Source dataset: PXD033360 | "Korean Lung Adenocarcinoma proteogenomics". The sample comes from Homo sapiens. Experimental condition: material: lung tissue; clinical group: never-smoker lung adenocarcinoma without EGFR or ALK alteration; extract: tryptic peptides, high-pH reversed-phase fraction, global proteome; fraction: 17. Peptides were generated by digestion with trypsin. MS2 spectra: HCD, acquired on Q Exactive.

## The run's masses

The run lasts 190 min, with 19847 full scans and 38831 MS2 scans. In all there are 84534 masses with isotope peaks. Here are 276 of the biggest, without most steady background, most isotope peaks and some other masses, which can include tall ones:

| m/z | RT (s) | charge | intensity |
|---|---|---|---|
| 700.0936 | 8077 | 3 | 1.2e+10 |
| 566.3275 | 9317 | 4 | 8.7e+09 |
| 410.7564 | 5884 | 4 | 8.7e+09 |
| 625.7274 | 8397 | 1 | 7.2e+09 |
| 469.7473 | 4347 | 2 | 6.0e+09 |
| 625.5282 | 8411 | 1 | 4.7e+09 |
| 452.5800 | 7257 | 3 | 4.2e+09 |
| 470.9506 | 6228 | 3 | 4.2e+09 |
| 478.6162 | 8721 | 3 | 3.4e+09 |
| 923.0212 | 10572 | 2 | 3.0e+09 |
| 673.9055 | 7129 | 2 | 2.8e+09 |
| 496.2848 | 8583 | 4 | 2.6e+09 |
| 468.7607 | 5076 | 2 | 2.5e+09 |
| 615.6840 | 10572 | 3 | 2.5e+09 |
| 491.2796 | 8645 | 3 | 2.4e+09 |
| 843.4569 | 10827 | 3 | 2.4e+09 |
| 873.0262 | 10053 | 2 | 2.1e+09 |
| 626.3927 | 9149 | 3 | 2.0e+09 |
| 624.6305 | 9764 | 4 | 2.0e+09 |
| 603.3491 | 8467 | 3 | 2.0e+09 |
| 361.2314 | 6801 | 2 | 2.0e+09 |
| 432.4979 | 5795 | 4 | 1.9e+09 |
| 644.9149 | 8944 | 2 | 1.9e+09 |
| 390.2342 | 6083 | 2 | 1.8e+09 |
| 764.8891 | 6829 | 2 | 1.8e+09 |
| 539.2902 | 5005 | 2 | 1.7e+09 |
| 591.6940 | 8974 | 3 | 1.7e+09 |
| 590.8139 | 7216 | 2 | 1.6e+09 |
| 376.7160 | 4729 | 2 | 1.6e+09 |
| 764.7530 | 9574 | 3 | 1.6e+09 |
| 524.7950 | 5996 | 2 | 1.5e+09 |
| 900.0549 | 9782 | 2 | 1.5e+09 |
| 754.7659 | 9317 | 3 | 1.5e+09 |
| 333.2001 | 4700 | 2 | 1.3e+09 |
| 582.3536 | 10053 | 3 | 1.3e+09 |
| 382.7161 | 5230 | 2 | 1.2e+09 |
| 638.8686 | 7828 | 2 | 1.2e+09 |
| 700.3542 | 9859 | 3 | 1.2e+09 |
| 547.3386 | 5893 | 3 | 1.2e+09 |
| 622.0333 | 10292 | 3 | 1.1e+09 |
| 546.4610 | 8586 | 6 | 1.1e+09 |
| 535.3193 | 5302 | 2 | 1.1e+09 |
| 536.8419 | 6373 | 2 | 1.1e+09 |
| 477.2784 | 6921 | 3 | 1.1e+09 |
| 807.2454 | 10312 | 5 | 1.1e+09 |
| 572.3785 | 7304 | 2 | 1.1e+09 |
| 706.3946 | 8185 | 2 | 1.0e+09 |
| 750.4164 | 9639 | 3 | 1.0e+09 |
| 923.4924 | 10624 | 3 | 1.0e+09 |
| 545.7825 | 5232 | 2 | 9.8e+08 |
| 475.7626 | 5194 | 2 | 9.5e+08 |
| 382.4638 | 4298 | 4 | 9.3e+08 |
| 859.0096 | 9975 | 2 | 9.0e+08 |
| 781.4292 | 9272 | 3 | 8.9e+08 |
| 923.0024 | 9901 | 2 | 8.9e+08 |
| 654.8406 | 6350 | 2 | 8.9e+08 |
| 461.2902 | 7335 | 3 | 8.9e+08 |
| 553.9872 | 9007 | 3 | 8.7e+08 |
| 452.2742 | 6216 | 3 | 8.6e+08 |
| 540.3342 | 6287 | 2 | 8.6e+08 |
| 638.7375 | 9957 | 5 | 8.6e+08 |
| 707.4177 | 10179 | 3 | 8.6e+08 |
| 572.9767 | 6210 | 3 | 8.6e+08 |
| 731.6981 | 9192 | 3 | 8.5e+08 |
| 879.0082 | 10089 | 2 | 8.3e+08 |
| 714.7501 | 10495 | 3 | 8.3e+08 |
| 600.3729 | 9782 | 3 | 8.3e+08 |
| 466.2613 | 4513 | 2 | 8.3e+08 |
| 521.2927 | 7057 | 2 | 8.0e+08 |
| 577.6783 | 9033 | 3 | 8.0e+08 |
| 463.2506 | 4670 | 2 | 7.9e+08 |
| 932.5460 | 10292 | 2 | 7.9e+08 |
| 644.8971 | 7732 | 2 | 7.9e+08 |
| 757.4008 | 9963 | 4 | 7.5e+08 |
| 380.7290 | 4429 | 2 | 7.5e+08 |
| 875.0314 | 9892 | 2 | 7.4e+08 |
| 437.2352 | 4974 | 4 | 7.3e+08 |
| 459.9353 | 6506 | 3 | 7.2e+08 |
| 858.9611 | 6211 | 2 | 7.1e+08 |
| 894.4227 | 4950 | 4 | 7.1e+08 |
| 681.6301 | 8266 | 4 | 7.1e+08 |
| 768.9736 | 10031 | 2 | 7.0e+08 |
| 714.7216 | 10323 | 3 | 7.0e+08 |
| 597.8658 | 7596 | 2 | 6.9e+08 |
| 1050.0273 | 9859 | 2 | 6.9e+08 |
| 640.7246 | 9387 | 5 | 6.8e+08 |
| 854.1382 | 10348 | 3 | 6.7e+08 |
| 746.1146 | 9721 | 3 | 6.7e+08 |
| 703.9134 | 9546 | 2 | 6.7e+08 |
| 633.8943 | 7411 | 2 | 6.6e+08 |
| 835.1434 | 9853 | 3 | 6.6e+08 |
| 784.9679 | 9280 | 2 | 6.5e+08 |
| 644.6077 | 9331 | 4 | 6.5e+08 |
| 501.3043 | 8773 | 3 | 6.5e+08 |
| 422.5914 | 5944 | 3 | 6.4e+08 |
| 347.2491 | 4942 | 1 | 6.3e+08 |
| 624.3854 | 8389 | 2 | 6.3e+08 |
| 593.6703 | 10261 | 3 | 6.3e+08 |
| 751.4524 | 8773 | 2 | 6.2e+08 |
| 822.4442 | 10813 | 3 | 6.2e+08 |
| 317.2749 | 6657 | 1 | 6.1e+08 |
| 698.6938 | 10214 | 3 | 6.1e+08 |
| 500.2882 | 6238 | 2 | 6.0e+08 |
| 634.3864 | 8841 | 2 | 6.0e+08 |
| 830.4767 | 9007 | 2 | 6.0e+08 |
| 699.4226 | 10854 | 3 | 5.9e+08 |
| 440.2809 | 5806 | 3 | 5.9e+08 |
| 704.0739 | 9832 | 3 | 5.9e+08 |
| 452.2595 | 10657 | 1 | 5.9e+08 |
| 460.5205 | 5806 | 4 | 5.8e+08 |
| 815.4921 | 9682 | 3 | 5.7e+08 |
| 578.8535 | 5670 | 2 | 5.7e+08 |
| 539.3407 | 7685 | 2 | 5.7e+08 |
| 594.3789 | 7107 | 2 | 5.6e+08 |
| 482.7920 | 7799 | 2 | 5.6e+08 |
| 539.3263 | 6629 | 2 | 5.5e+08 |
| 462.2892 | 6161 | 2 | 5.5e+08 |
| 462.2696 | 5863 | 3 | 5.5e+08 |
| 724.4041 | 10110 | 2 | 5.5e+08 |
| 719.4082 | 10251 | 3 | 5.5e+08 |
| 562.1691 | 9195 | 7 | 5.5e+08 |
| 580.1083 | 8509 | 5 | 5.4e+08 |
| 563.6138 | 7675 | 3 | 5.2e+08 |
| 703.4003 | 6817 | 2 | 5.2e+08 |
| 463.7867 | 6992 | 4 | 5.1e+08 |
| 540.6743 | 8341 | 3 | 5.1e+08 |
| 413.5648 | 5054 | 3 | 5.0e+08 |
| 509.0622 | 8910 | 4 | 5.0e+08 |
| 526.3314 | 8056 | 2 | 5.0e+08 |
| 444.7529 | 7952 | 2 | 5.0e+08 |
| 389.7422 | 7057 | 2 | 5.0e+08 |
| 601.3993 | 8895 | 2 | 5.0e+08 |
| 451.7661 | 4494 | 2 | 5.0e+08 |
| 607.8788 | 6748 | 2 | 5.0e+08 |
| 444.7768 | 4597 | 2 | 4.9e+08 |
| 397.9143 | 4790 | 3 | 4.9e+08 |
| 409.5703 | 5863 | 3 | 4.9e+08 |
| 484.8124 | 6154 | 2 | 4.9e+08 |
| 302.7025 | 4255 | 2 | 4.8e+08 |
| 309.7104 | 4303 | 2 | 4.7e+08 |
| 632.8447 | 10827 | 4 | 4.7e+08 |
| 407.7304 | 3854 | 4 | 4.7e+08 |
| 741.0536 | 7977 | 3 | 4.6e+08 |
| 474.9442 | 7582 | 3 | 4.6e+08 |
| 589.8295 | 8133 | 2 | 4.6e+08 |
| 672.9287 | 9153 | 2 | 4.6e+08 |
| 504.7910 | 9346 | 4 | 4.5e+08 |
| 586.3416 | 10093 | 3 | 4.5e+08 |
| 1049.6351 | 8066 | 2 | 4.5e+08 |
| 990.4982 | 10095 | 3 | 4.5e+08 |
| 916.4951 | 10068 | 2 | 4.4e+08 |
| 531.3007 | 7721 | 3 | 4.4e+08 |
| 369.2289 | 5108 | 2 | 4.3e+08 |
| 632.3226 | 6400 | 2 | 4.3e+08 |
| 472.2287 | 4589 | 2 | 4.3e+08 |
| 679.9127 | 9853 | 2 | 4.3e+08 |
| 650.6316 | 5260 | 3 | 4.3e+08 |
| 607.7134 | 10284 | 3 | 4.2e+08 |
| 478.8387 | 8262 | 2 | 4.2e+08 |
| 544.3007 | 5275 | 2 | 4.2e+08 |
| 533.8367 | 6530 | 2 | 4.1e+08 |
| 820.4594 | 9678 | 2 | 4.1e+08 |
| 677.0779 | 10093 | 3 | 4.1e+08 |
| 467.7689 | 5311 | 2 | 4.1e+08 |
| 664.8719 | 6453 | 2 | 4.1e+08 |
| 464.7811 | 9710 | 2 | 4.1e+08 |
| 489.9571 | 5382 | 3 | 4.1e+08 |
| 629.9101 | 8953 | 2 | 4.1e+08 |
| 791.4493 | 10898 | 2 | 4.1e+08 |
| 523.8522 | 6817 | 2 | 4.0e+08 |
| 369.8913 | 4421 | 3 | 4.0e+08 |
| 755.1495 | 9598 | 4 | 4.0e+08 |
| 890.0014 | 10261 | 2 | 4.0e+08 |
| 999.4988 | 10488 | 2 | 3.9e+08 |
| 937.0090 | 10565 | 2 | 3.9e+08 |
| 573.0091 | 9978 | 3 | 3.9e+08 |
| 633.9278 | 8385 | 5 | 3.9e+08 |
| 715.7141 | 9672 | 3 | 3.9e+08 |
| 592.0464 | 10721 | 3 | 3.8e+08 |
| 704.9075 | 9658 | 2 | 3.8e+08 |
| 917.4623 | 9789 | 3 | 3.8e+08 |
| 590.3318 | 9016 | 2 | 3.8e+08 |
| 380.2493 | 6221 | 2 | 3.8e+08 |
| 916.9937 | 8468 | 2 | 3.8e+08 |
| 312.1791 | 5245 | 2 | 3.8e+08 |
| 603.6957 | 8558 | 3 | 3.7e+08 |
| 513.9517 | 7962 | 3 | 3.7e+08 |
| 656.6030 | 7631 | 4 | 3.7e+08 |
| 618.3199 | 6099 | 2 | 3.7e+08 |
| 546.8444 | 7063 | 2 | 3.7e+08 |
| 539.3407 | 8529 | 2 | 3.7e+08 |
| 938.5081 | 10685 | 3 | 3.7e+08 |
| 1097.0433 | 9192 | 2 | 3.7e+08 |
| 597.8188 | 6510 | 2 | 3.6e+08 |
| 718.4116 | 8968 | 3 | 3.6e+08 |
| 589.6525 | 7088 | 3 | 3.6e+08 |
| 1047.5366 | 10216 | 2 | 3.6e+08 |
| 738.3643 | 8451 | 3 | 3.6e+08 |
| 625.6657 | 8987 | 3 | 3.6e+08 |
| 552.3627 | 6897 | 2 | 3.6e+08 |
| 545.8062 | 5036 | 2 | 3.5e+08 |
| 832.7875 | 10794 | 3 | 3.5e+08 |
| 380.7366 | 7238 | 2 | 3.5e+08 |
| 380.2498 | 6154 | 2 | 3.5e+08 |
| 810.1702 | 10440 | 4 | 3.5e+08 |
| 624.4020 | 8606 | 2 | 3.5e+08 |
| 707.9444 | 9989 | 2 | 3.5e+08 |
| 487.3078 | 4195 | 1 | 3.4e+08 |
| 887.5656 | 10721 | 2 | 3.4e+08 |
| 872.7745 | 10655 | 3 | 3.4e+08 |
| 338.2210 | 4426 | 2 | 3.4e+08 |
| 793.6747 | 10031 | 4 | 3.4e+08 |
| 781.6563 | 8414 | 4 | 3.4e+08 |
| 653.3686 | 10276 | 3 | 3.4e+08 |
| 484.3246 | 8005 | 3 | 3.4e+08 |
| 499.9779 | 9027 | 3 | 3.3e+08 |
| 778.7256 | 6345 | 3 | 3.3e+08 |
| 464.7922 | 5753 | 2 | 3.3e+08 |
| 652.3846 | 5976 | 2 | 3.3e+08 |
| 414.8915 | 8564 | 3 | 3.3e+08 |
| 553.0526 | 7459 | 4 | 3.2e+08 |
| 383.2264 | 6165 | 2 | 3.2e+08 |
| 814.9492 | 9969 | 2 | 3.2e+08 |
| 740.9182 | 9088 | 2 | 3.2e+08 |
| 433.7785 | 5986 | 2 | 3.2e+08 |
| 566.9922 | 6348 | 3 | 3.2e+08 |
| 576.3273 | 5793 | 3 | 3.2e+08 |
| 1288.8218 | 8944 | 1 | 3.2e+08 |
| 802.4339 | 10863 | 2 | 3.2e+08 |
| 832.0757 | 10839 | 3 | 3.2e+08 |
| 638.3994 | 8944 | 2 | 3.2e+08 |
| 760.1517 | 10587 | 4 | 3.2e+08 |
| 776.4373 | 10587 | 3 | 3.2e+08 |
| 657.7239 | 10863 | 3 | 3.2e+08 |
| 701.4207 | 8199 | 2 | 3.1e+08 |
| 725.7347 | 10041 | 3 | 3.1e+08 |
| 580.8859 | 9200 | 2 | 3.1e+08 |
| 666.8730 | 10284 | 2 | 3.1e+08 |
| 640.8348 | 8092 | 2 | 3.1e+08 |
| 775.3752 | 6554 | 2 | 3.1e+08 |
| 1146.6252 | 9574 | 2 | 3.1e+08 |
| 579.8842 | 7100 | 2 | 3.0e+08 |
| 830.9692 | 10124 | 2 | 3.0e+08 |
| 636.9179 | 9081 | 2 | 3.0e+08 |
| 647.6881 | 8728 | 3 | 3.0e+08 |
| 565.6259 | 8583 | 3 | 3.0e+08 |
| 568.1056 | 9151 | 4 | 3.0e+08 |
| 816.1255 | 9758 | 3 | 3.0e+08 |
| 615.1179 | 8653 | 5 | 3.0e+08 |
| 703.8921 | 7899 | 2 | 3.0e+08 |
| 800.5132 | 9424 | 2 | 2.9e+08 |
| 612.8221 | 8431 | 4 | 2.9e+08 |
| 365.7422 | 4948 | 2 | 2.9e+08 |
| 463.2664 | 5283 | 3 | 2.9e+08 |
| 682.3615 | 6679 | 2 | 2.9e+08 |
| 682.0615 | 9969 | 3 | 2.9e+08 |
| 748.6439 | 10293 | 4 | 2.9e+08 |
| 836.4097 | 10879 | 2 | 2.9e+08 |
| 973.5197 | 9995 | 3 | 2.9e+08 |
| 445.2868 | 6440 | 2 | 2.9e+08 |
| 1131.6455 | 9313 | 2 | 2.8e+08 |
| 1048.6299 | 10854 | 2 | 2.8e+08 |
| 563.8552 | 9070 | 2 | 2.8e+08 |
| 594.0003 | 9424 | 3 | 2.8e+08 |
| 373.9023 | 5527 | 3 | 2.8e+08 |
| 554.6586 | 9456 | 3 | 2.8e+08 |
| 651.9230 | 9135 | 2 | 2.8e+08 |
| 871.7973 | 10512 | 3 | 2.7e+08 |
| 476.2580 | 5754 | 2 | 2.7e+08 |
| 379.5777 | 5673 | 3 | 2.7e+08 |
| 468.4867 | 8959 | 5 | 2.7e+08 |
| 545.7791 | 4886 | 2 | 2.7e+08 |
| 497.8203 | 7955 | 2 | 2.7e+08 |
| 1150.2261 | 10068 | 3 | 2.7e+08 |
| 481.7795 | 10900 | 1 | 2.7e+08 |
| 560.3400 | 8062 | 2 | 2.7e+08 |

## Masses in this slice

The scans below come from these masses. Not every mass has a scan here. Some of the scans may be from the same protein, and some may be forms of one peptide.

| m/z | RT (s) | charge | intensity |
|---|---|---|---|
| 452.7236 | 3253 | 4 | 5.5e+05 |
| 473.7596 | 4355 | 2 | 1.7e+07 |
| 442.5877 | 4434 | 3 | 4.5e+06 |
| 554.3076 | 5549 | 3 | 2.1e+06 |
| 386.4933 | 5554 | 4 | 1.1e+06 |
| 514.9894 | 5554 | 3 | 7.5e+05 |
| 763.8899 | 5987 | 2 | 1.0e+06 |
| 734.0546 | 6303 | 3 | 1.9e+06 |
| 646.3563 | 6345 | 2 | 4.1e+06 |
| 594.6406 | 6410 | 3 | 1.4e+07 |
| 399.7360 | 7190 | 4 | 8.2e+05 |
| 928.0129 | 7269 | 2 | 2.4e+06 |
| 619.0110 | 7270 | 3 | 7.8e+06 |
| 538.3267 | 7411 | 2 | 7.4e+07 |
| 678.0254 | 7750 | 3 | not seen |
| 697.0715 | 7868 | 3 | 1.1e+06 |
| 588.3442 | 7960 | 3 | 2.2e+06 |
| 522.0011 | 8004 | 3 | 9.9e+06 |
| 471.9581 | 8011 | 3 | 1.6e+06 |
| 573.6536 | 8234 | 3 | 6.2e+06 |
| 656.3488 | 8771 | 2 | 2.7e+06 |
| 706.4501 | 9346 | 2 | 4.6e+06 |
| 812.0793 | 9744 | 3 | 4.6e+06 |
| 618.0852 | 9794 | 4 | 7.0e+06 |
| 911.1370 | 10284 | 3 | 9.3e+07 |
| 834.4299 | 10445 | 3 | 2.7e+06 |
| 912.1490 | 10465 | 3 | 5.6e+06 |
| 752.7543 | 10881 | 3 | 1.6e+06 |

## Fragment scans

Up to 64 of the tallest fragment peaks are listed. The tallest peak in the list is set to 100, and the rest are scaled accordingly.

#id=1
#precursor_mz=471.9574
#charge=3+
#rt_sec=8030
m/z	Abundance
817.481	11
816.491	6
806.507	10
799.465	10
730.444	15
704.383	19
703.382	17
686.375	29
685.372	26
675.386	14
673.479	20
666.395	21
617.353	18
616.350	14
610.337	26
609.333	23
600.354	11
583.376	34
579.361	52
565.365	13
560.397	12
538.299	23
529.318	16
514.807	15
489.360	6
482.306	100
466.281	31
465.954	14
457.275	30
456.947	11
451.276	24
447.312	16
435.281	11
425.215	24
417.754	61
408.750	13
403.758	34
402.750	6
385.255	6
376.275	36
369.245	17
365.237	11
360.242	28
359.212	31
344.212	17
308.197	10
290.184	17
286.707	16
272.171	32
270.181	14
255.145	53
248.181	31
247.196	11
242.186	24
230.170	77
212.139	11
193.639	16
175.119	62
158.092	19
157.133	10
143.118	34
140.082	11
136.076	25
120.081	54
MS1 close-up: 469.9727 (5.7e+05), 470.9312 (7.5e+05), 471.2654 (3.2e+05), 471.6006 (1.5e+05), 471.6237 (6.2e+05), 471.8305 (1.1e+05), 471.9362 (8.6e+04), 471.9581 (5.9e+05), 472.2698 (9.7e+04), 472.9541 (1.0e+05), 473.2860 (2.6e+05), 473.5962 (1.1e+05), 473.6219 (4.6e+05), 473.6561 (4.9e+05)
Best candidate: [TMT6plex]-RITFSPPLPR at M+1
Probability correct: 99%
Fragment ions:
175.12 → y1
272.17 → y2
385.26 → y3
482.31 → y4
579.36 → y5
290.18 → y5++
666.40 → y6
193.64 → b1++
417.75 → b5++
466.28 → b6++
514.81 → b7++
158.09 → y1-NH3
255.15 → y2-NH3
583.38 → b3-NH3
730.44 → b4-NH3
365.24 → b4-H2O++
816.49 → b5-H2O
817.48 → b5-NH3
408.75 → b5-H2O++
457.28 → b6-H2O++
308.20 → int. PPL
120.08 → imm F
230.17 → whole tag

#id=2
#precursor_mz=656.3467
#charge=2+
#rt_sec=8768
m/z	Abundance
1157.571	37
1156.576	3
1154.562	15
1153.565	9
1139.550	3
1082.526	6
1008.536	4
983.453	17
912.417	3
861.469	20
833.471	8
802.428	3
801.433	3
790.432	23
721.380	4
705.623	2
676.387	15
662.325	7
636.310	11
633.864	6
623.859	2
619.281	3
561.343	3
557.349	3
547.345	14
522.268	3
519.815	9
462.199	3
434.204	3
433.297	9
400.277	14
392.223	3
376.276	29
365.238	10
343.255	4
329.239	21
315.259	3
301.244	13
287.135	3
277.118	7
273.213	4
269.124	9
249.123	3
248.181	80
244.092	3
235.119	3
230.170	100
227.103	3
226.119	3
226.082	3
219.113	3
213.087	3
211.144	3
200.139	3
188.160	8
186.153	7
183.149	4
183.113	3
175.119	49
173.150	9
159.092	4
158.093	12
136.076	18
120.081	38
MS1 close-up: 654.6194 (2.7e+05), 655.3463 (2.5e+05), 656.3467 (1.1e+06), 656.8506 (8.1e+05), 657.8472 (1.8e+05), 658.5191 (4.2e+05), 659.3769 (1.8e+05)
Best candidate: [TMT6plex]-VAFENAFER
Probability correct: 99%
Fragment ions:
175.12 → y1
522.27 → y4
636.31 → y5
912.42 → y7
983.45 → y8
329.24 → b1
400.28 → b2
547.35 → b3
676.39 → b4
790.43 → b5
861.47 → b6
1008.54 → b7
158.09 → y1-NH3
287.14 → y2-NH3
434.20 → y3-NH3
619.28 → y5-NH3
301.24 → a1
833.47 → a6
462.20 → int. AFEN
120.08 → imm F
230.17 → whole tag

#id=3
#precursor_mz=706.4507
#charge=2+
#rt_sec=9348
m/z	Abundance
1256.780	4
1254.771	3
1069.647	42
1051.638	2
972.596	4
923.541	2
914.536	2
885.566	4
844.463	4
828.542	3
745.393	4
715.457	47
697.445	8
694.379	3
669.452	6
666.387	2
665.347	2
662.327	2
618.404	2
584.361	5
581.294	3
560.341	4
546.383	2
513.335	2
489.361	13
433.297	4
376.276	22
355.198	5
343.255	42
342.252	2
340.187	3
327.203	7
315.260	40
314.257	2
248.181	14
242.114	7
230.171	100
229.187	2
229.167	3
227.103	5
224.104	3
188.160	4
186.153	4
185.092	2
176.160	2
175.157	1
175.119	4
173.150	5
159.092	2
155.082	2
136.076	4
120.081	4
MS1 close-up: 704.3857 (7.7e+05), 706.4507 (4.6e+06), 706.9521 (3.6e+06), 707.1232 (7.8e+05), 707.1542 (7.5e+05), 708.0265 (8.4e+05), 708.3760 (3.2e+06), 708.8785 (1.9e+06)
Best candidate: [TMT6plex]-IPSGLPELK[TMT6plex]
Probability correct: 99%
Fragment ions:
376.28 → y1
489.36 → y2
618.40 → y3
715.46 → y4
828.54 → y5
885.57 → y6
972.60 → y7
1069.65 → y8
343.26 → b1
584.36 → b4
697.45 → b5
923.54 → b7
1051.64 → y8-H2O
315.26 → a1
669.45 → a5
185.09 → int. PS
224.10 → int. PSG-H2O
227.10 → int. PE
242.11 → int. PSG
340.19 → int. LPE
355.20 → int. PSGL
581.29 → int. PSGLPE
230.17 → whole tag

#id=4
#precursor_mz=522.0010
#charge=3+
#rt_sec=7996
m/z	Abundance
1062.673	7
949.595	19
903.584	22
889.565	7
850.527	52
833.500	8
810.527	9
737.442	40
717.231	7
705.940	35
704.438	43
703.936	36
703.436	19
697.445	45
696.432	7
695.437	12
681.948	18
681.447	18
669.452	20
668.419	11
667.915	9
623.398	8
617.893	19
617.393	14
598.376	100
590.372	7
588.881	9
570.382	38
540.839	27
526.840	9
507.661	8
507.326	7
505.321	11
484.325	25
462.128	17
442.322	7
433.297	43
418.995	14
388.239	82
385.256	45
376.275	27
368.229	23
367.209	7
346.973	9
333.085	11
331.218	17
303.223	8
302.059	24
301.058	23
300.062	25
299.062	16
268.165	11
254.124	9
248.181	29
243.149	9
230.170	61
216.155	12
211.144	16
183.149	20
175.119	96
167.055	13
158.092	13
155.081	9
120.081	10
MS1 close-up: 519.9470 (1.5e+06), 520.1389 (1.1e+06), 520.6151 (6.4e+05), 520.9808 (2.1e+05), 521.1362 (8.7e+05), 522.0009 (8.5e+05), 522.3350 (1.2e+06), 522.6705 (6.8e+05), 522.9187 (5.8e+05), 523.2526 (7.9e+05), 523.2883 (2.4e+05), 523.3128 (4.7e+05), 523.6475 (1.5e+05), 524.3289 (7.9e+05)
Best candidate: [TMT6plex]-TGPLVLNRVPLR
Probability correct: 99%
Fragment ions:
175.12 → y1
385.26 → y3
484.33 → y4
588.88 → y10++
617.39 → y11++
331.22 → b1
388.24 → b2
598.38 → b4
697.45 → b5
810.53 → b6
540.84 → b8++
590.37 → b9++
695.44 → b11++
158.09 → y1-NH3
368.23 → y3-NH3
623.40 → y5-NH3
737.44 → y6-NH3
850.53 → y7-NH3
949.60 → y8-NH3
303.22 → a1
570.38 → a4
669.45 → a5
155.08 → int. GP
183.15 → int. PL-CO
211.14 → int. PL
268.17 → int. GPL
230.17 → whole tag
617.89 → y11++ iso1

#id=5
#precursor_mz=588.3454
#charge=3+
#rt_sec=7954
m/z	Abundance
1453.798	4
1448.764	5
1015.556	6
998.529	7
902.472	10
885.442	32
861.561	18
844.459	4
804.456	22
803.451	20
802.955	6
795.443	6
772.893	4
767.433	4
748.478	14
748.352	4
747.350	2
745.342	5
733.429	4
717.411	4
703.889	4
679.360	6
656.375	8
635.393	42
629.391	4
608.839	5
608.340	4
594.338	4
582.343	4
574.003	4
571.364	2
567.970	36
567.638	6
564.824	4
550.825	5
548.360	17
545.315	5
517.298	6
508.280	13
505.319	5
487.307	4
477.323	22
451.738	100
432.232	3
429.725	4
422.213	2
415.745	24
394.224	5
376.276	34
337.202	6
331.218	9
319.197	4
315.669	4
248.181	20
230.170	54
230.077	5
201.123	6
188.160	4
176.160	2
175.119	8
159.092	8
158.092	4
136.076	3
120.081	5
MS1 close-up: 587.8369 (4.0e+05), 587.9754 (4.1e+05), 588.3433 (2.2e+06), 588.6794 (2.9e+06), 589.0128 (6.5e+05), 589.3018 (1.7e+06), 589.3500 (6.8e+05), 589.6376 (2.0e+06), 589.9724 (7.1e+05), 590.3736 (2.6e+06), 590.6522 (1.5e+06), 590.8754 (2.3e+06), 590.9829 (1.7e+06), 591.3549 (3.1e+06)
Best candidate: [TMT6plex]-TWRNDLISATK[TMT6plex]
Probability correct: 99%
Fragment ions:
376.28 → y1
477.32 → y2
548.36 → y3
635.39 → y4
748.48 → y5
861.56 → y6
331.22 → b1
517.30 → b2
337.20 → b3++
394.22 → b4++
902.47 → b5
451.74 → b5++
1015.56 → b6
508.28 → b6++
564.82 → b7++
608.34 → b8++
656.38 → b3-NH3
885.44 → b5-NH3
998.53 → b6-NH3
582.34 → precursor-H2O+++
201.12 → int. IS
230.08 → int. ND
159.09 → imm W
230.17 → whole tag
608.84 → b8++ iso1

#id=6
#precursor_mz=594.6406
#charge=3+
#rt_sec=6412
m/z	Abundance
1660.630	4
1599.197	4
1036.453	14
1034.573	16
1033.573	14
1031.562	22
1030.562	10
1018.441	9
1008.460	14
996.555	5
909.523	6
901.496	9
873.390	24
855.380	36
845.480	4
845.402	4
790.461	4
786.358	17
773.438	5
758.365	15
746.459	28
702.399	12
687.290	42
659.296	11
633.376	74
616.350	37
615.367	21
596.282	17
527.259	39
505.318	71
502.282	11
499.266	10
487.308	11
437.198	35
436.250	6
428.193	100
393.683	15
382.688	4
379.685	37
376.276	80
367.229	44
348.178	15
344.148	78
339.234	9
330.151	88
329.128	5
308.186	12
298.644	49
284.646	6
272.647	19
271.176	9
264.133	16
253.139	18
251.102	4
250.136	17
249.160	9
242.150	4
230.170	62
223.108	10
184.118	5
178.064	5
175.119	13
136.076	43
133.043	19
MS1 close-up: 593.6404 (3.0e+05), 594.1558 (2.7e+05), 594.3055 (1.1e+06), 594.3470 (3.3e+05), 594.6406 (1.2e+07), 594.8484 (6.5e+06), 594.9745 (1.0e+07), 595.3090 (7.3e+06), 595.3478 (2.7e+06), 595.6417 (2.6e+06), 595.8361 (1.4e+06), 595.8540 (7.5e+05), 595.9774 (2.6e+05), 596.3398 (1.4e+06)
Best candidate: [TMT6plex]-HC[Carbamidomethyl]C[Carbamidomethyl]VSYLQEK[TMT6plex]
Probability correct: 99%
Fragment ions:
376.28 → y1
505.32 → y2
633.38 → y3
746.46 → y4
909.52 → y5
996.56 → y6
367.23 → b1
184.12 → b1++
527.26 → b2
264.13 → b2++
687.29 → b3
344.15 → b3++
786.36 → b4
393.68 → b4++
873.39 → b5
437.20 → b5++
1036.45 → b6
487.31 → y2-H2O
615.37 → y3-H2O
616.35 → y3-NH3
308.19 → y3-H2O++
855.38 → b5-H2O
428.19 → b5-H2O++
1018.44 → b6-H2O
339.23 → a1
499.27 → a2
659.30 → a3
758.37 → a4
1008.46 → a6
223.11 → int. SY-CO
242.15 → int. LQ
251.10 → int. SY
133.04 → imm C(cam)
136.08 → imm Y
230.17 → whole tag

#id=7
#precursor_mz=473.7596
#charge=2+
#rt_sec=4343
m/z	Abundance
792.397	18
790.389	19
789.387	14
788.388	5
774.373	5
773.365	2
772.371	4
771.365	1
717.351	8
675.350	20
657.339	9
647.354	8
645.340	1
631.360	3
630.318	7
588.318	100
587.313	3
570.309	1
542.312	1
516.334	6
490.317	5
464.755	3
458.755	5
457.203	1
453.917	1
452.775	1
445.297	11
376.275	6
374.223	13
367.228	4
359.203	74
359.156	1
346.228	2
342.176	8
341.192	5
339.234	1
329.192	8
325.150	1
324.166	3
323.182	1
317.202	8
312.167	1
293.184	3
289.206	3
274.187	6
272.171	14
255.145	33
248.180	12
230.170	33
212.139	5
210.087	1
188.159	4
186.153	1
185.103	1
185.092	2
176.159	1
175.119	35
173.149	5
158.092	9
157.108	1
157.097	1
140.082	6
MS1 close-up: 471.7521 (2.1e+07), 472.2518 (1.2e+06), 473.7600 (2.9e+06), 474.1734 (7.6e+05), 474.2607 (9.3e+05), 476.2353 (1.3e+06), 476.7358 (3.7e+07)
Best candidate: [TMT6plex]-SGVDSPR
Probability correct: 95%
Fragment ions:
175.12 → y1
272.17 → y2
359.20 → y3
630.32 → y6
317.20 → b1
374.22 → b2
588.32 → b4
675.35 → b5
157.11 → y1-H2O
158.09 → y1-NH3
255.15 → y2-NH3
341.19 → y3-H2O
342.18 → y3-NH3
457.20 → y4-NH3
570.31 → b4-H2O
657.34 → b5-H2O
289.21 → a1
346.23 → a2
445.30 → a3
647.35 → a5
464.76 → precursor-H2O++
157.10 → int. GV
185.09 → int. SP
359.16 → int. GVDS
230.17 → whole tag

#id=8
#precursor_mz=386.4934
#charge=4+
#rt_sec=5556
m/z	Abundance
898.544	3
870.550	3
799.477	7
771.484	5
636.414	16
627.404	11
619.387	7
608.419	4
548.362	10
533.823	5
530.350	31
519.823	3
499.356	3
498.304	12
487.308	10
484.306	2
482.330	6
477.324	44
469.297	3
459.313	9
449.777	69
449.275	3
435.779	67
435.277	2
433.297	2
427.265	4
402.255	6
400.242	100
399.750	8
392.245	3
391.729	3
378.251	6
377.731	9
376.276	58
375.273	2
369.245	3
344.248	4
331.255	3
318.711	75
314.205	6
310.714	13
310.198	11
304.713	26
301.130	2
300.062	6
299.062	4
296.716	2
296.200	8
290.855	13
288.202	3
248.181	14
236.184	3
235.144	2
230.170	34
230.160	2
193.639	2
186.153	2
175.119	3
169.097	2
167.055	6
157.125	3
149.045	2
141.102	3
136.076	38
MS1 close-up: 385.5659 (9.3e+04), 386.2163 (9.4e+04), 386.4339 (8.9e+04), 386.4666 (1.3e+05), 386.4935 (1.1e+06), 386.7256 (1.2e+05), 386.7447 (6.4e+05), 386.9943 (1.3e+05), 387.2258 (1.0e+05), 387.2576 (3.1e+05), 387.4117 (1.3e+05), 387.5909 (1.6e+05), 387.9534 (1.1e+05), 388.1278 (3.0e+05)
Best candidate: [TMT6plex]-RLHYVPATK[TMT6plex]
Probability correct: 99%
Fragment ions:
376.28 → y1
477.32 → y2
548.36 → y3
193.64 → b1++
499.36 → b2
636.41 → b3
318.71 → b3++
799.48 → b4
400.24 → b4++
898.54 → b5
449.78 → b5++
498.30 → b6++
533.82 → b7++
459.31 → y2-H2O
230.16 → y2-H2O++
530.35 → y3-H2O
627.40 → y4-H2O
314.21 → y4-H2O++
482.33 → b2-NH3
619.39 → b3-NH3
310.20 → b3-NH3++
391.73 → b4-NH3++
608.42 → a3
771.48 → a4
870.55 → a5
141.10 → int. PA-CO
169.10 → int. PA
301.13 → int. HY
136.08 → imm Y
230.17 → whole tag

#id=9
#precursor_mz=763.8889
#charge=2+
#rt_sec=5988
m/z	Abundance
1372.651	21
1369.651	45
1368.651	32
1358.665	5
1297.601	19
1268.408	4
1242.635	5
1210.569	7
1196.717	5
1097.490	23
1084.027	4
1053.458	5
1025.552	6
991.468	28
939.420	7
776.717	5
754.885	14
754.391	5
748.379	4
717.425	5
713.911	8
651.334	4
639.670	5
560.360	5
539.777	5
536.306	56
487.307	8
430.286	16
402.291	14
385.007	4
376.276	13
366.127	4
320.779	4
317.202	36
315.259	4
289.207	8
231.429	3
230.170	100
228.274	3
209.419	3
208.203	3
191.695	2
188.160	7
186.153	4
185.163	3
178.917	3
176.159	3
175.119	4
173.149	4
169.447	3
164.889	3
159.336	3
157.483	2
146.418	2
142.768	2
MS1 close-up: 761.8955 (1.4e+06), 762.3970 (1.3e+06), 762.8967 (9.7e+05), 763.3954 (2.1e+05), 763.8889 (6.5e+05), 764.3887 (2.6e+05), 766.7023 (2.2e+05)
Best candidate: [TMT6plex]-SLGTC[Carbamidomethyl]QDC[Carbamidomethyl]K[TMT6plex]
Probability correct: 99%
Fragment ions:
376.28 → y1
536.31 → y2
651.33 → y3
939.42 → y5
1097.49 → y7
1210.57 → y8
317.20 → b1
430.29 → b2
487.31 → b3
748.38 → b5
991.47 → b7
289.21 → a1
402.29 → a2
754.89 → precursor-H2O++
230.17 → whole tag

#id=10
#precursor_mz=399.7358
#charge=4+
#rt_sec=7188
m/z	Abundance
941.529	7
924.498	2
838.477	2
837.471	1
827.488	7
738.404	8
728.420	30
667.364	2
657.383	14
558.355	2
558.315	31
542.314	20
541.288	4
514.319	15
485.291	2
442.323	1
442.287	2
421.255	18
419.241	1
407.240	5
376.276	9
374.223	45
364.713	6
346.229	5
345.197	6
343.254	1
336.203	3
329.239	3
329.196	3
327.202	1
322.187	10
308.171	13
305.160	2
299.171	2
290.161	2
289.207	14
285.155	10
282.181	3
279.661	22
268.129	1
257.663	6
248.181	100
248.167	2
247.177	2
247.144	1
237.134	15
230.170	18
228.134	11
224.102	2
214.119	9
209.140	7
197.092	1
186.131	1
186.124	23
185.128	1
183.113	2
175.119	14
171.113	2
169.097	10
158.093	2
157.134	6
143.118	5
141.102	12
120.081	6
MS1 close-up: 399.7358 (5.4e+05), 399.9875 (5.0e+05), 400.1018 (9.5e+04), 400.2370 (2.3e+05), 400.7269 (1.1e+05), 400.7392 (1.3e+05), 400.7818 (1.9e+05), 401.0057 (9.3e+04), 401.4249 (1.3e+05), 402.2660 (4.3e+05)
Best candidate: [TMT6plex]-GSPAINVAVHVFR
Probability correct: 99%
Fragment ions:
175.12 → y1
322.19 → y2
421.26 → y3
558.32 → y4
279.66 → y4++
657.38 → y5
329.20 → y5++
728.42 → y6
364.71 → y6++
827.49 → y7
941.53 → y8
374.22 → b2
542.31 → b4
158.09 → y1-NH3
305.16 → y2-NH3
541.29 → y4-NH3
924.50 → y8-NH3
346.23 → a2
514.32 → a4
141.10 → int. PA-CO
143.12 → int. VA-CO
157.13 → int. AI-CO
169.10 → int. PA
171.11 → int. VA
185.13 → int. AI
186.12 → int. NV-CO
209.14 → int. VH-CO
214.12 → int. NV
228.13 → int. IN
237.13 → int. VH
247.14 → int. VF
282.18 → int. PAI
285.16 → int. NVA
299.17 → int. AIN
308.17 → int. AVH
327.20 → int. INV
336.20 → int. VHV
407.24 → int. VAVH
120.08 → imm F
230.17 → whole tag

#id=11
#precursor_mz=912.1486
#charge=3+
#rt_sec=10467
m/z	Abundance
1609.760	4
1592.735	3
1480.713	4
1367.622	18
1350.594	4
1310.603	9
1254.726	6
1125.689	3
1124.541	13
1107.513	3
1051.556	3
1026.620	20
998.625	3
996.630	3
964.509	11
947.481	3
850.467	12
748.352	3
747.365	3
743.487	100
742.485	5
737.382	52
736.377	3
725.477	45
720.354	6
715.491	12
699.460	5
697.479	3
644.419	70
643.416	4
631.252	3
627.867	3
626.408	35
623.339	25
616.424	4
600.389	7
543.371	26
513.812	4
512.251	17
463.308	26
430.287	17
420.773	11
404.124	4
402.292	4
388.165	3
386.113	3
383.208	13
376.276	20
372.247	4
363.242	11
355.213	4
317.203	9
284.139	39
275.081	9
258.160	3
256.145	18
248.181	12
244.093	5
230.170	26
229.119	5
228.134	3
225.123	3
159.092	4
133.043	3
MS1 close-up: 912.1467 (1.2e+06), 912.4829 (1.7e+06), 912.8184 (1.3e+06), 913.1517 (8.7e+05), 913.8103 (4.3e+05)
Best candidate: [TMT6plex]-SILTVPWVELGGEC[Carbamidomethyl]NINC[Carbamidomethyl]SK[TMT6plex]
Probability correct: 99%
Fragment ions:
376.28 → y1
463.31 → y2
623.34 → y3
737.38 → y4
850.47 → y5
964.51 → y6
1124.54 → y7
1310.60 → y9
1367.62 → y10
1480.71 → y11
1609.76 → y12
317.20 → b1
430.29 → b2
543.37 → b3
644.42 → b4
743.49 → b5
1026.62 → b7
1125.69 → b8
1254.73 → b9
720.35 → y4-NH3
947.48 → y6-NH3
1107.51 → y7-NH3
1350.59 → y10-NH3
1592.74 → y12-NH3
626.41 → b4-H2O
725.48 → b5-H2O
402.29 → a2
616.42 → a4
715.49 → a5
998.63 → a7
228.13 → int. NI
229.12 → int. VE
244.09 → int. GGE
256.15 → int. PW-CO
275.08 → int. C[Carbamidomethyl]N
284.14 → int. PW
383.21 → int. VPW
386.11 → int. EC[Carbamidomethyl]N-H2O
388.17 → int. C[Carbamidomethyl]NI
404.12 → int. EC[Carbamidomethyl]N
512.25 → int. PWVE
133.04 → imm C(cam)
159.09 → imm W
230.17 → whole tag

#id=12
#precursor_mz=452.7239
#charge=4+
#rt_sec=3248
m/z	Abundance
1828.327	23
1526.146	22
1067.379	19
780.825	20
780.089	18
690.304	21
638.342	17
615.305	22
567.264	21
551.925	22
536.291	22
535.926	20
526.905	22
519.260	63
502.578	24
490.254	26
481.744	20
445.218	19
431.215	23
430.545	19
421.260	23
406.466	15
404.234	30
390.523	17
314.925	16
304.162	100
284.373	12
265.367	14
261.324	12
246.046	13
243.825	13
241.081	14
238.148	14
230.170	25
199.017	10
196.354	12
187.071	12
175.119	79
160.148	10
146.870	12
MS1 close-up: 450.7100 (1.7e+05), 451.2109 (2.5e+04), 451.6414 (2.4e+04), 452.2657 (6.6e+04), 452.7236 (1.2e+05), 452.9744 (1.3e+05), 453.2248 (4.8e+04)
Best candidate: [TMT6plex]-SSDREGTRAGEEER
Probability correct: 99%
Fragment ions:
175.12 → y1
304.16 → y2
690.30 → y6
567.26 → y10++
430.55 → y11+++
404.23 → b2
519.26 → b3
431.22 → b6++
481.74 → b7++
615.31 → b10-NH3++
187.07 → int. EG
230.17 → whole tag

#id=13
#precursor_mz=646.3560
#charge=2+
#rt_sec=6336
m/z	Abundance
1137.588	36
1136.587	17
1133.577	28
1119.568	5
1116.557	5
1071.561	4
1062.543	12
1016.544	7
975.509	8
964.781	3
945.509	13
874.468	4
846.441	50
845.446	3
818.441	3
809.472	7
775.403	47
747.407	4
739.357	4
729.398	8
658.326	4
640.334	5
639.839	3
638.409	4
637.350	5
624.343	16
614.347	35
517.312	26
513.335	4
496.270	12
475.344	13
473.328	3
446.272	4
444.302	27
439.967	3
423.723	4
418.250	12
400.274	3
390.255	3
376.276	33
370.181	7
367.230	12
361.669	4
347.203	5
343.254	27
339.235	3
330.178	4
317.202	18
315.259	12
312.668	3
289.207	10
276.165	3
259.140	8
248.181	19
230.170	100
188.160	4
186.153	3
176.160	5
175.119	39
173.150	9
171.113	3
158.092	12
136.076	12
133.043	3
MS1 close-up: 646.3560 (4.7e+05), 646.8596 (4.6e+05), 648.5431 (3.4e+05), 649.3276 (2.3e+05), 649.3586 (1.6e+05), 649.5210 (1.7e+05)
Best candidate: [TMT6plex]-STVEEAVATR
Probability correct: 99%
Fragment ions:
175.12 → y1
276.17 → y2
347.20 → y3
446.27 → y4
874.47 → y8
975.51 → y9
317.20 → b1
418.25 → b2
775.40 → b5
846.44 → b6
945.51 → b7
1016.54 → b8
158.09 → y1-NH3
259.14 → y2-NH3
330.18 → y3-NH3
289.21 → a1
390.26 → a2
747.41 → a5
818.44 → a6
637.35 → precursor-H2O++
230.17 → whole tag

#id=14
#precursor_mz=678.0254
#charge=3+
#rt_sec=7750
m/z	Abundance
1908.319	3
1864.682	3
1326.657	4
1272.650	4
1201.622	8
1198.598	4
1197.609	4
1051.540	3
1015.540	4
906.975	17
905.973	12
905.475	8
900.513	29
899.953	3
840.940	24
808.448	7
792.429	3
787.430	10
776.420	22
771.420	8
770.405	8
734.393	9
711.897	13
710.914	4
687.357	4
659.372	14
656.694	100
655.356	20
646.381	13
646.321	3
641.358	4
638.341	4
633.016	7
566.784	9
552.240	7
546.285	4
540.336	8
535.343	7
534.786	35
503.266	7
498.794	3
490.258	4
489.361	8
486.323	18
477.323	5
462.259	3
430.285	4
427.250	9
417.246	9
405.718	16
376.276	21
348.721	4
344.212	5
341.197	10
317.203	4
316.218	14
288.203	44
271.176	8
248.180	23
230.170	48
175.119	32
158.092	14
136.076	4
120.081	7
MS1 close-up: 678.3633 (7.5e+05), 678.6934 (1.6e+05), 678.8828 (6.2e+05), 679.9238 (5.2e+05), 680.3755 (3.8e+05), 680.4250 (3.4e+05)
Best candidate: [TMT6plex]-NM[Oxidation]IREQDLQLEELR
Probability correct: 99%
Fragment ions:
175.12 → y1
288.20 → y2
417.25 → y3
546.29 → y4
659.37 → y5
787.43 → y6
900.51 → y7
1015.54 → y8
1272.65 → y10
771.42 → y12++
344.21 → b1
566.78 → b7++
687.36 → b9++
158.09 → y1-NH3
271.18 → y2-NH3
641.36 → y5-H2O
770.41 → y6-NH3
427.25 → b2-CH4SO
540.34 → b3-CH4SO
316.22 → a1
656.69 → precursor-CH4SO+++
230.17 → whole tag

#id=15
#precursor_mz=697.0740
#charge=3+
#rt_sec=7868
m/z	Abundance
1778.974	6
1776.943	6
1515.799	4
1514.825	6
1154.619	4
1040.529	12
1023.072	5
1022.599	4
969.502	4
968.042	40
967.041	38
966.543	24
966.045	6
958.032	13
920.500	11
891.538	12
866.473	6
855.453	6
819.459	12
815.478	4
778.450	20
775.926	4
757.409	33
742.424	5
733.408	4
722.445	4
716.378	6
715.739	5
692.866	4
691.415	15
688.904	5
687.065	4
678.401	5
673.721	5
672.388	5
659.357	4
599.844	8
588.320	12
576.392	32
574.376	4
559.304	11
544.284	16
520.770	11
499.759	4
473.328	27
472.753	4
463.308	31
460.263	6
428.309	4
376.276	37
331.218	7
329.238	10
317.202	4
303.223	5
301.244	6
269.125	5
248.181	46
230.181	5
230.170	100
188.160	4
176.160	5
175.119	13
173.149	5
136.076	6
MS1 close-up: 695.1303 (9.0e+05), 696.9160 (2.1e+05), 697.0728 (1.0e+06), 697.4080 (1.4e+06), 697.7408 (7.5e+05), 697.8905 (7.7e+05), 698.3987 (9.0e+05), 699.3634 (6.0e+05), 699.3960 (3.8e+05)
Best candidate: no reliable match

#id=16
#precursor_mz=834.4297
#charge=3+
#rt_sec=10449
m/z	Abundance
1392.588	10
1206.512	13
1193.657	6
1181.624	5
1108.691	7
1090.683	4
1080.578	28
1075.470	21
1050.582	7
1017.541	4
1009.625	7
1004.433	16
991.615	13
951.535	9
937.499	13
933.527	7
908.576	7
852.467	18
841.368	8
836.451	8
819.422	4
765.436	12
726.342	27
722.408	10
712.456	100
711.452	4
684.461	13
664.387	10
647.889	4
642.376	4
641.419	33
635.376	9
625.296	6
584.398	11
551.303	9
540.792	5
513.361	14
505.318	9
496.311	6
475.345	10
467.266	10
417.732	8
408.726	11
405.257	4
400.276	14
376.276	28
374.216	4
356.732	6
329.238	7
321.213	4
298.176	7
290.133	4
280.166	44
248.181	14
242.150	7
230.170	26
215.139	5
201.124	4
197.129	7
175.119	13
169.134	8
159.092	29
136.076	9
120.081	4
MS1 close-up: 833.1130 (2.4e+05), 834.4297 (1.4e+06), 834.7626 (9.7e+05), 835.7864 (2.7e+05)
Best candidate: [TMT6plex]-VAIAGAPVTVWMAYDTGYTER at M+1
Probability correct: 99%
Fragment ions:
175.12 → y1
625.30 → y5
726.34 → y6
841.37 → y7
1004.43 → y8
1075.47 → y9
1206.51 → y10
1392.59 → y11
329.24 → b1
400.28 → b2
513.36 → b3
584.40 → b4
641.42 → b5
712.46 → b6
908.58 → b8
1009.63 → b9
1108.69 → b10
991.62 → b9-H2O
1090.68 → b10-H2O
684.46 → a6
169.13 → int. PV-CO
197.13 → int. PV
201.12 → int. VT
242.15 → int. IAG
280.17 → int. PVT-H2O
298.18 → int. PVT
136.08 → imm Y
159.09 → imm W
230.17 → whole tag

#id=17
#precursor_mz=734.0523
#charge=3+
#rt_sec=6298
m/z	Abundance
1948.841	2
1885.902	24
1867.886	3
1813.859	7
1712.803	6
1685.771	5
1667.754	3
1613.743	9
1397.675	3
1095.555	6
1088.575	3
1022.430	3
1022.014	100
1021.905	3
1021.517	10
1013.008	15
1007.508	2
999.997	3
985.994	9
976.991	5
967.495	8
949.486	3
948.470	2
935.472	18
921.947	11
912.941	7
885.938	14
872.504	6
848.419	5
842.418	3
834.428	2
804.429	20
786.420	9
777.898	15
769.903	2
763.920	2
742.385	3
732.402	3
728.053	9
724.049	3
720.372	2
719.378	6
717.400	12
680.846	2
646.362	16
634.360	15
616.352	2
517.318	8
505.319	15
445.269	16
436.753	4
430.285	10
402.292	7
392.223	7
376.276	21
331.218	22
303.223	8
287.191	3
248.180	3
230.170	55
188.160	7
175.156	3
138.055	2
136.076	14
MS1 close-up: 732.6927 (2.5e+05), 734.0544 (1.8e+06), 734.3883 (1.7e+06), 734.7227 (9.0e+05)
Best candidate: [TMT6plex]-TVSEASYQSERVEEK[TMT6plex]
Probability correct: 99%
Fragment ions:
376.28 → y1
505.32 → y2
634.36 → y3
445.27 → y5++
742.39 → y10++
777.90 → y11++
842.42 → y12++
885.94 → y13++
935.47 → y14++
331.22 → b1
430.29 → b2
517.32 → b3
646.36 → b4
717.40 → b5
804.43 → b6
967.50 → b7
1095.56 → b8
848.42 → b13++
912.94 → b14++
616.35 → y3-H2O
872.50 → y5-NH3
436.75 → y5-NH3++
1088.58 → y7-NH3
786.42 → b6-H2O
949.49 → b7-H2O
303.22 → a1
402.29 → a2
728.05 → precursor-H2O+++
136.08 → imm Y
230.17 → whole tag

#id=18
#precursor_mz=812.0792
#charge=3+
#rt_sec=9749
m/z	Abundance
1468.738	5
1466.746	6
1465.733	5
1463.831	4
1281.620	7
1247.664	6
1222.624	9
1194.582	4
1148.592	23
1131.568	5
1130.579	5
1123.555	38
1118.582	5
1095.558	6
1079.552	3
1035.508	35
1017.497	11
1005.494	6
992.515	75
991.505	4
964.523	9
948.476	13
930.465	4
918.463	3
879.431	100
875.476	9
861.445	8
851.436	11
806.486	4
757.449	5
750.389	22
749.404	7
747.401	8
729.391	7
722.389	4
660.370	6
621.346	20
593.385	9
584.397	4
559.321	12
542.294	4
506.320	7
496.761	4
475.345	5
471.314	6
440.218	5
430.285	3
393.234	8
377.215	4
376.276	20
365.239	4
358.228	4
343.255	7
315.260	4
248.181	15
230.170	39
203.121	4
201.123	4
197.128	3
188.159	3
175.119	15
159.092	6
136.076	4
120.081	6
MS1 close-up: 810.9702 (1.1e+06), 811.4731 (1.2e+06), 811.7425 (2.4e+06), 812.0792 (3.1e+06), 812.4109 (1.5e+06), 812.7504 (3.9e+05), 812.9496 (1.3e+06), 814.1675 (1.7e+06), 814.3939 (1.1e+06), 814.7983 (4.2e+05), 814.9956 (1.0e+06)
Best candidate: [TMT6plex]-YLDEELMVLSSNSM[Oxidation]SLTTR
Probability correct: 90%
Fragment ions:
175.12 → y1
377.22 → y3
393.23 → b1
506.32 → b2
621.35 → b3
750.39 → b4
879.43 → b5
992.52 → b6
1123.56 → b7
1222.62 → b8
559.32 → y5-H2O
660.37 → y6-CH4SO
747.40 → y7-CH4SO
861.45 → y8-CH4SO
948.48 → y9-CH4SO
1035.51 → y10-CH4SO
1148.59 → y11-CH4SO
1194.58 → y11-H2O
1247.66 → y12-CH4SO
365.24 → a1
722.39 → a4
851.44 → a5
964.52 → a6
1095.56 → a7
201.12 → int. LS
136.08 → imm Y
230.17 → whole tag

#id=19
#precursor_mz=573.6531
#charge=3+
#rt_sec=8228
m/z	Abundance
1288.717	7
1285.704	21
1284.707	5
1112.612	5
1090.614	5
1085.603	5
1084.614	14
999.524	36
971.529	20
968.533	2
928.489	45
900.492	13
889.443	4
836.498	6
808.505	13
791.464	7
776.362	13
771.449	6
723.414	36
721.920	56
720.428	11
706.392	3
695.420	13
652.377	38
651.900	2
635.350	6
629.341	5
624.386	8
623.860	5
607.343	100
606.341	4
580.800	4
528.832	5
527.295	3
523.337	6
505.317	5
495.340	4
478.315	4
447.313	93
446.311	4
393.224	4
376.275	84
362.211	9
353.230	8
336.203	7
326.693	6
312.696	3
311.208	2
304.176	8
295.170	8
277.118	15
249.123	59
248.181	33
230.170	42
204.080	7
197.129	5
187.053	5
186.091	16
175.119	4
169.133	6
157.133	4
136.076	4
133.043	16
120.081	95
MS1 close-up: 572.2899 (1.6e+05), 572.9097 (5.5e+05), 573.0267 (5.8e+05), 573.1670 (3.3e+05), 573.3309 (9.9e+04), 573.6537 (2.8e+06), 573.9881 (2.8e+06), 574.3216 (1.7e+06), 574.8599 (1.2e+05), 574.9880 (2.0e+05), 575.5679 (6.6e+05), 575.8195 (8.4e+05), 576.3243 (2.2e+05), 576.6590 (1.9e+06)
Best candidate: FEPVRGLEAIC[Carbamidomethyl]AK[TMT6plex]
Probability correct: 99%
Fragment ions:
376.28 → y1
447.31 → y2
607.34 → y3
304.18 → y3++
720.43 → y4
791.46 → y5
1090.61 → y8
623.86 → y9++
721.92 → y11++
277.12 → b2
629.34 → b5
928.49 → b8
999.52 → b9
1112.61 → b10
249.12 → a2
900.49 → a8
971.53 → a9
1084.61 → a10
169.13 → int. PV-CO
197.13 → int. PV
353.23 → int. PVR
523.34 → int. PVRGL
652.38 → int. PVRGLE
120.08 → imm F
133.04 → imm C(cam)
230.17 → whole tag

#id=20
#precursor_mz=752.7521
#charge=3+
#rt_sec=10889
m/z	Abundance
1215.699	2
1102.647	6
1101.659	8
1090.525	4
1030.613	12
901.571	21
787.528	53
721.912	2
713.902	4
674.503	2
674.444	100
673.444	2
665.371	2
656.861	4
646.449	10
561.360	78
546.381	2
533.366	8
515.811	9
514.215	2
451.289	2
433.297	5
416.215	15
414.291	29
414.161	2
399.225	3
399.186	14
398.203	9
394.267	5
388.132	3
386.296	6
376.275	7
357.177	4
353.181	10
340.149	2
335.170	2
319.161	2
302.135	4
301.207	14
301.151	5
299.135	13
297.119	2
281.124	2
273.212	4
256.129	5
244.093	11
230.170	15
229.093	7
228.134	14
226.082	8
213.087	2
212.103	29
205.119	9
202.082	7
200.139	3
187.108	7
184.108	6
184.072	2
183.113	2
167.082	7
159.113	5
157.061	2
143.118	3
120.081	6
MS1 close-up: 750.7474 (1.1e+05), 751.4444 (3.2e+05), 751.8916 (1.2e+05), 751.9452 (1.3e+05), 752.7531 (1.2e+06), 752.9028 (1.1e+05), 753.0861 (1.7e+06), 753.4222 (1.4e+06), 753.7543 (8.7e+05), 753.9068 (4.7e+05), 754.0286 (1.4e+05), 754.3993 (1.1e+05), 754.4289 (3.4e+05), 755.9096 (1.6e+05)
Best candidate: [TMT6plex]-AIFILNEANNLGLLDPNSV
Probability correct: 99%
Fragment ions:
205.12 → y2
319.16 → y3
416.22 → y4
301.21 → b1
414.29 → b2
561.36 → b3
674.44 → b4
787.53 → b5
901.57 → b6
1030.61 → b7
1101.66 → b8
1215.70 → b9
187.11 → y2-H2O
301.15 → y3-H2O
302.14 → y3-NH3
398.20 → y4-H2O
399.19 → y4-NH3
514.22 → y5-NH3
273.21 → a1
386.30 → a2
533.37 → a3
646.45 → a4
184.07 → int. NS-H2O
184.11 → int. PN-CO
200.14 → int. LN-CO
202.08 → int. NS
212.10 → int. PN
213.09 → int. DP
226.08 → int. NE-H2O
228.13 → int. LN
229.09 → int. NN
244.09 → int. NE
281.12 → int. PNS-H2O
299.14 → int. PNS
357.18 → int. LNE
399.23 → int. GLLD
414.16 → int. DPNS
120.08 → imm F
230.17 → whole tag

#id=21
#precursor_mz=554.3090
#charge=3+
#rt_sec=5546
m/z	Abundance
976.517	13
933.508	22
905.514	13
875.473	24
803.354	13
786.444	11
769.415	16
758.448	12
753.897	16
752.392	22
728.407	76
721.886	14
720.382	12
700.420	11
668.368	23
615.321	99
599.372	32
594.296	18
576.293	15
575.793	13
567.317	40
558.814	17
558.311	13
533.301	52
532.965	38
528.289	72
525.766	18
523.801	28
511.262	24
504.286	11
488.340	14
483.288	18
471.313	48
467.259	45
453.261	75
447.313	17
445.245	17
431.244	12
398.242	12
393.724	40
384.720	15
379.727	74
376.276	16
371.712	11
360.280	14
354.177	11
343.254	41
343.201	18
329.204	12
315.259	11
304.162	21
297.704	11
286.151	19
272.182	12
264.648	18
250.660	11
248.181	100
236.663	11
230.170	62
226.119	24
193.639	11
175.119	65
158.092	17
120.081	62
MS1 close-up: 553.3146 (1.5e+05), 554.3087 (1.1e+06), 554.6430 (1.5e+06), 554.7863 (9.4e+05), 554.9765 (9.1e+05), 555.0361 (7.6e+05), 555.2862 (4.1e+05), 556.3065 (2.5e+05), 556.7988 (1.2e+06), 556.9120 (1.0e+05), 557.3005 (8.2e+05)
Best candidate: [TMT6plex]-RNANTFISPQQR
Probability correct: 99%
Fragment ions:
175.12 → y1
528.29 → y4
264.65 → y4++
615.32 → y5
728.41 → y6
875.47 → y7
976.52 → y8
193.64 → b1++
250.66 → b2++
343.20 → b4++
786.44 → b5
393.72 → b5++
933.51 → b6
467.26 → b6++
523.80 → b7++
567.32 → b8++
158.09 → y1-NH3
286.15 → y2-NH3
511.26 → y4-NH3
483.29 → b2-NH3
668.37 → b4-NH3
769.42 → b5-NH3
384.72 → b5-H2O++
558.31 → b8-H2O++
758.45 → a5
905.51 → a6
226.12 → int. PQ
354.18 → int. PQQ
445.25 → int. FISP
120.08 → imm F
230.17 → whole tag
558.81 → b8-H2O++ iso1

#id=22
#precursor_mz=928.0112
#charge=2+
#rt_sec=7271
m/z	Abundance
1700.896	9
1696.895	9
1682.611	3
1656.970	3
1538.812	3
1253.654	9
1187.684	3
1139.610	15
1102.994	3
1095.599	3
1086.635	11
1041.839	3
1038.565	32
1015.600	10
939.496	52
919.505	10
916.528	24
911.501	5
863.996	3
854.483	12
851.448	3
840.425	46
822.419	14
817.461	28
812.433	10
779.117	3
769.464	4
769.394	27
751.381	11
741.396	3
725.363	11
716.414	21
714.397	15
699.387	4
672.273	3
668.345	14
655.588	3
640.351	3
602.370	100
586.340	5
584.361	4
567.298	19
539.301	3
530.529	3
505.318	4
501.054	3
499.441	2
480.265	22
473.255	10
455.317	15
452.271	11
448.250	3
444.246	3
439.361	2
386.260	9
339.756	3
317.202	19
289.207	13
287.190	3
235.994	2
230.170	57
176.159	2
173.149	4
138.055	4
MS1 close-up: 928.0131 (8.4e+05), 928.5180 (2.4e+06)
Best candidate: [TMT6plex]-SYSTTAVVTNPK[TMT6plex]E
Probability correct: 99%
Fragment ions:
505.32 → y2
602.37 → y3
716.41 → y4
817.46 → y5
916.53 → y6
1015.60 → y7
1086.64 → y8
1187.68 → y9
1538.81 → y12
317.20 → b1
480.27 → b2
567.30 → b3
668.35 → b4
769.39 → b5
840.43 → b6
939.50 → b7
1038.57 → b8
1139.61 → b9
1253.65 → b10
854.48 → b12++
584.36 → y3-H2O
699.39 → y4-NH3
751.38 → b5-H2O
822.42 → b6-H2O
289.21 → a1
452.27 → a2
539.30 → a3
640.35 → a4
741.40 → a5
812.43 → a6
911.50 → a7
919.51 → precursor-NH3++
455.32 → int. PK[TMT6plex]
230.17 → whole tag

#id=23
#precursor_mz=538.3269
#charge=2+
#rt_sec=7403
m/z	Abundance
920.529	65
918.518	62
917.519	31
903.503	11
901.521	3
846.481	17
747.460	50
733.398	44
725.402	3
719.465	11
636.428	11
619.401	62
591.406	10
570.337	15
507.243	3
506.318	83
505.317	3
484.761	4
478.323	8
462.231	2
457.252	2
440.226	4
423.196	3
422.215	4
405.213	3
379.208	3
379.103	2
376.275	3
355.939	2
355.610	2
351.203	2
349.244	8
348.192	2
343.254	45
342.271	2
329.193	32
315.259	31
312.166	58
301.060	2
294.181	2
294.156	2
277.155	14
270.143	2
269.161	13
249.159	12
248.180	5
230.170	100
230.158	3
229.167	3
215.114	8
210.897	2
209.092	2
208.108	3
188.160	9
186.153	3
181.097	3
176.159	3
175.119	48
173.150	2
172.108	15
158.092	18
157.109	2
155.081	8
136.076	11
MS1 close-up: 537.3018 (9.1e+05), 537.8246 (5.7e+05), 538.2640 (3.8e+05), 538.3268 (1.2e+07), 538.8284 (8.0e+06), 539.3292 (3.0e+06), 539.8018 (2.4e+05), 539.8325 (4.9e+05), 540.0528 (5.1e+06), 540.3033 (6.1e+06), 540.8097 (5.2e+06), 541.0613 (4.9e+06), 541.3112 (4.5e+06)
Best candidate: [TMT6plex]-IYLQPGR
Probability correct: 98%
Fragment ions:
175.12 → y1
329.19 → y3
457.25 → y4
570.34 → y5
733.40 → y6
343.25 → b1
506.32 → b2
619.40 → b3
747.46 → b4
157.11 → y1-H2O
158.09 → y1-NH3
215.11 → y2-NH3
312.17 → y3-NH3
440.23 → y4-NH3
277.16 → y5-NH3++
315.26 → a1
478.32 → a2
591.41 → a3
719.47 → a4
155.08 → int. PG
405.21 → int. YLQ
136.08 → imm Y
230.17 → whole tag

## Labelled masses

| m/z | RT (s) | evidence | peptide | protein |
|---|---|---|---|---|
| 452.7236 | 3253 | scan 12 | [TMT6plex]-SSDREGTRAGEEER | LMO7 |
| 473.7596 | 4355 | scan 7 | [TMT6plex]-SGVDSPR | WIPF1 |
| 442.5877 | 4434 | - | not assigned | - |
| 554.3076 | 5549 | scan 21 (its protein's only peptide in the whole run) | [TMT6plex]-RNANTFISPQQR | MGP (rests on one peptide) |
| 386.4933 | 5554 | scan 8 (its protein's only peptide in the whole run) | [TMT6plex]-RLHYVPATK[TMT6plex] | IL4I1 (rests on one peptide) |
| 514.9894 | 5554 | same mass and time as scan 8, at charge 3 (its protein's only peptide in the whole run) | [TMT6plex]-RLHYVPATK[TMT6plex] | IL4I1 (rests on one peptide) |
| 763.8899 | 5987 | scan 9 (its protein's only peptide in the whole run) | [TMT6plex]-SLGTC[Carbamidomethyl]QDC[Carbamidomethyl]K[TMT6plex] | USP33 (rests on one peptide) |
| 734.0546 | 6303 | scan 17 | [TMT6plex]-TVSEASYQSERVEEK[TMT6plex] | LMO7 |
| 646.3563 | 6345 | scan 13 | [TMT6plex]-STVEEAVATR | ACIN1 |
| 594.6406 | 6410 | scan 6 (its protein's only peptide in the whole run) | [TMT6plex]-HC[Carbamidomethyl]C[Carbamidomethyl]VSYLQEK[TMT6plex] | FBLN2 (rests on one peptide) |
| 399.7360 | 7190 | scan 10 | [TMT6plex]-GSPAINVAVHVFR | TTR |
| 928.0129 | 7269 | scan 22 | [TMT6plex]-SYSTTAVVTNPK[TMT6plex]E | TTR |
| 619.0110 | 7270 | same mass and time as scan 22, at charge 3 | [TMT6plex]-SYSTTAVVTNPK[TMT6plex]E | TTR |
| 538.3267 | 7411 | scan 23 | [TMT6plex]-IYLQPGR | ITIH2 |
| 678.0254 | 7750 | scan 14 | [TMT6plex]-NM[Oxidation]IREQDLQLEELR | USO1 |
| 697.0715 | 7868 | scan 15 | not assigned | - |
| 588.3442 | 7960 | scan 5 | [TMT6plex]-TWRNDLISATK[TMT6plex] | ITIH2 |
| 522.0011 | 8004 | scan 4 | [TMT6plex]-TGPLVLNRVPLR | RPL6 |
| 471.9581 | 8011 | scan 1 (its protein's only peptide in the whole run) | [TMT6plex]-RITFSPPLPR at M+1 | IL4I1 (rests on one peptide) |
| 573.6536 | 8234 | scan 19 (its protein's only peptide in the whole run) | FEPVRGLEAIC[Carbamidomethyl]AK[TMT6plex] | DHCR24 (rests on one peptide) |
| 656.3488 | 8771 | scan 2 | [TMT6plex]-VAFENAFER | USO1 |
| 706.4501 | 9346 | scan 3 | [TMT6plex]-IPSGLPELK[TMT6plex] | ASPN |
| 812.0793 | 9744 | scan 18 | [TMT6plex]-YLDEELMVLSSNSM[Oxidation]SLTTR | LMO7 |
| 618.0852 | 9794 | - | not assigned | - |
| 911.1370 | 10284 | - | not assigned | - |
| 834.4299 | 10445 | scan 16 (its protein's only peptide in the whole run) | [TMT6plex]-VAIAGAPVTVWMAYDTGYTER at M+1 | DPP9 (rests on one peptide) |
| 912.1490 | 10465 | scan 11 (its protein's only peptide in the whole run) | [TMT6plex]-SILTVPWVELGGEC[Carbamidomethyl]NINC[Carbamidomethyl]SK[TMT6plex] | OSBPL9 (rests on one peptide) |
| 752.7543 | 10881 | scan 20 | [TMT6plex]-AIFILNEANNLGLLDPNSV | ITIH2 |

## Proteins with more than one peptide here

- Scans 1 and 8: 2 peptides of L-amino-acid oxidase (IL4I1, Q96RQ9). These scans cover residues 329-338 and 346-354 of its 567 residues.
- Scans 2 and 14: 2 peptides of General vesicular transport factor p115 (USO1, O60763). These scans cover residues 204-212 and 657-670 of its 962 residues.
- Scans 5, 20 and 23: 3 peptides of Inter-alpha-trypsin inhibitor heavy chain H2 (ITIH2, P19823). These scans cover residues 198-204, 357-367 and 395-413 of its 946 residues.
- Scans 10 and 22: 2 peptides of Transthyretin (TTR, P02766). These scans cover residues 42-54 and 135-147 of its 147 residues.
- Scans 12, 17 and 18: 3 peptides of LIM domain only protein 7 (LMO7, Q8WWI1). These scans cover residues 820-834, 1274-1292 and 1309-1322 of its 1683 residues.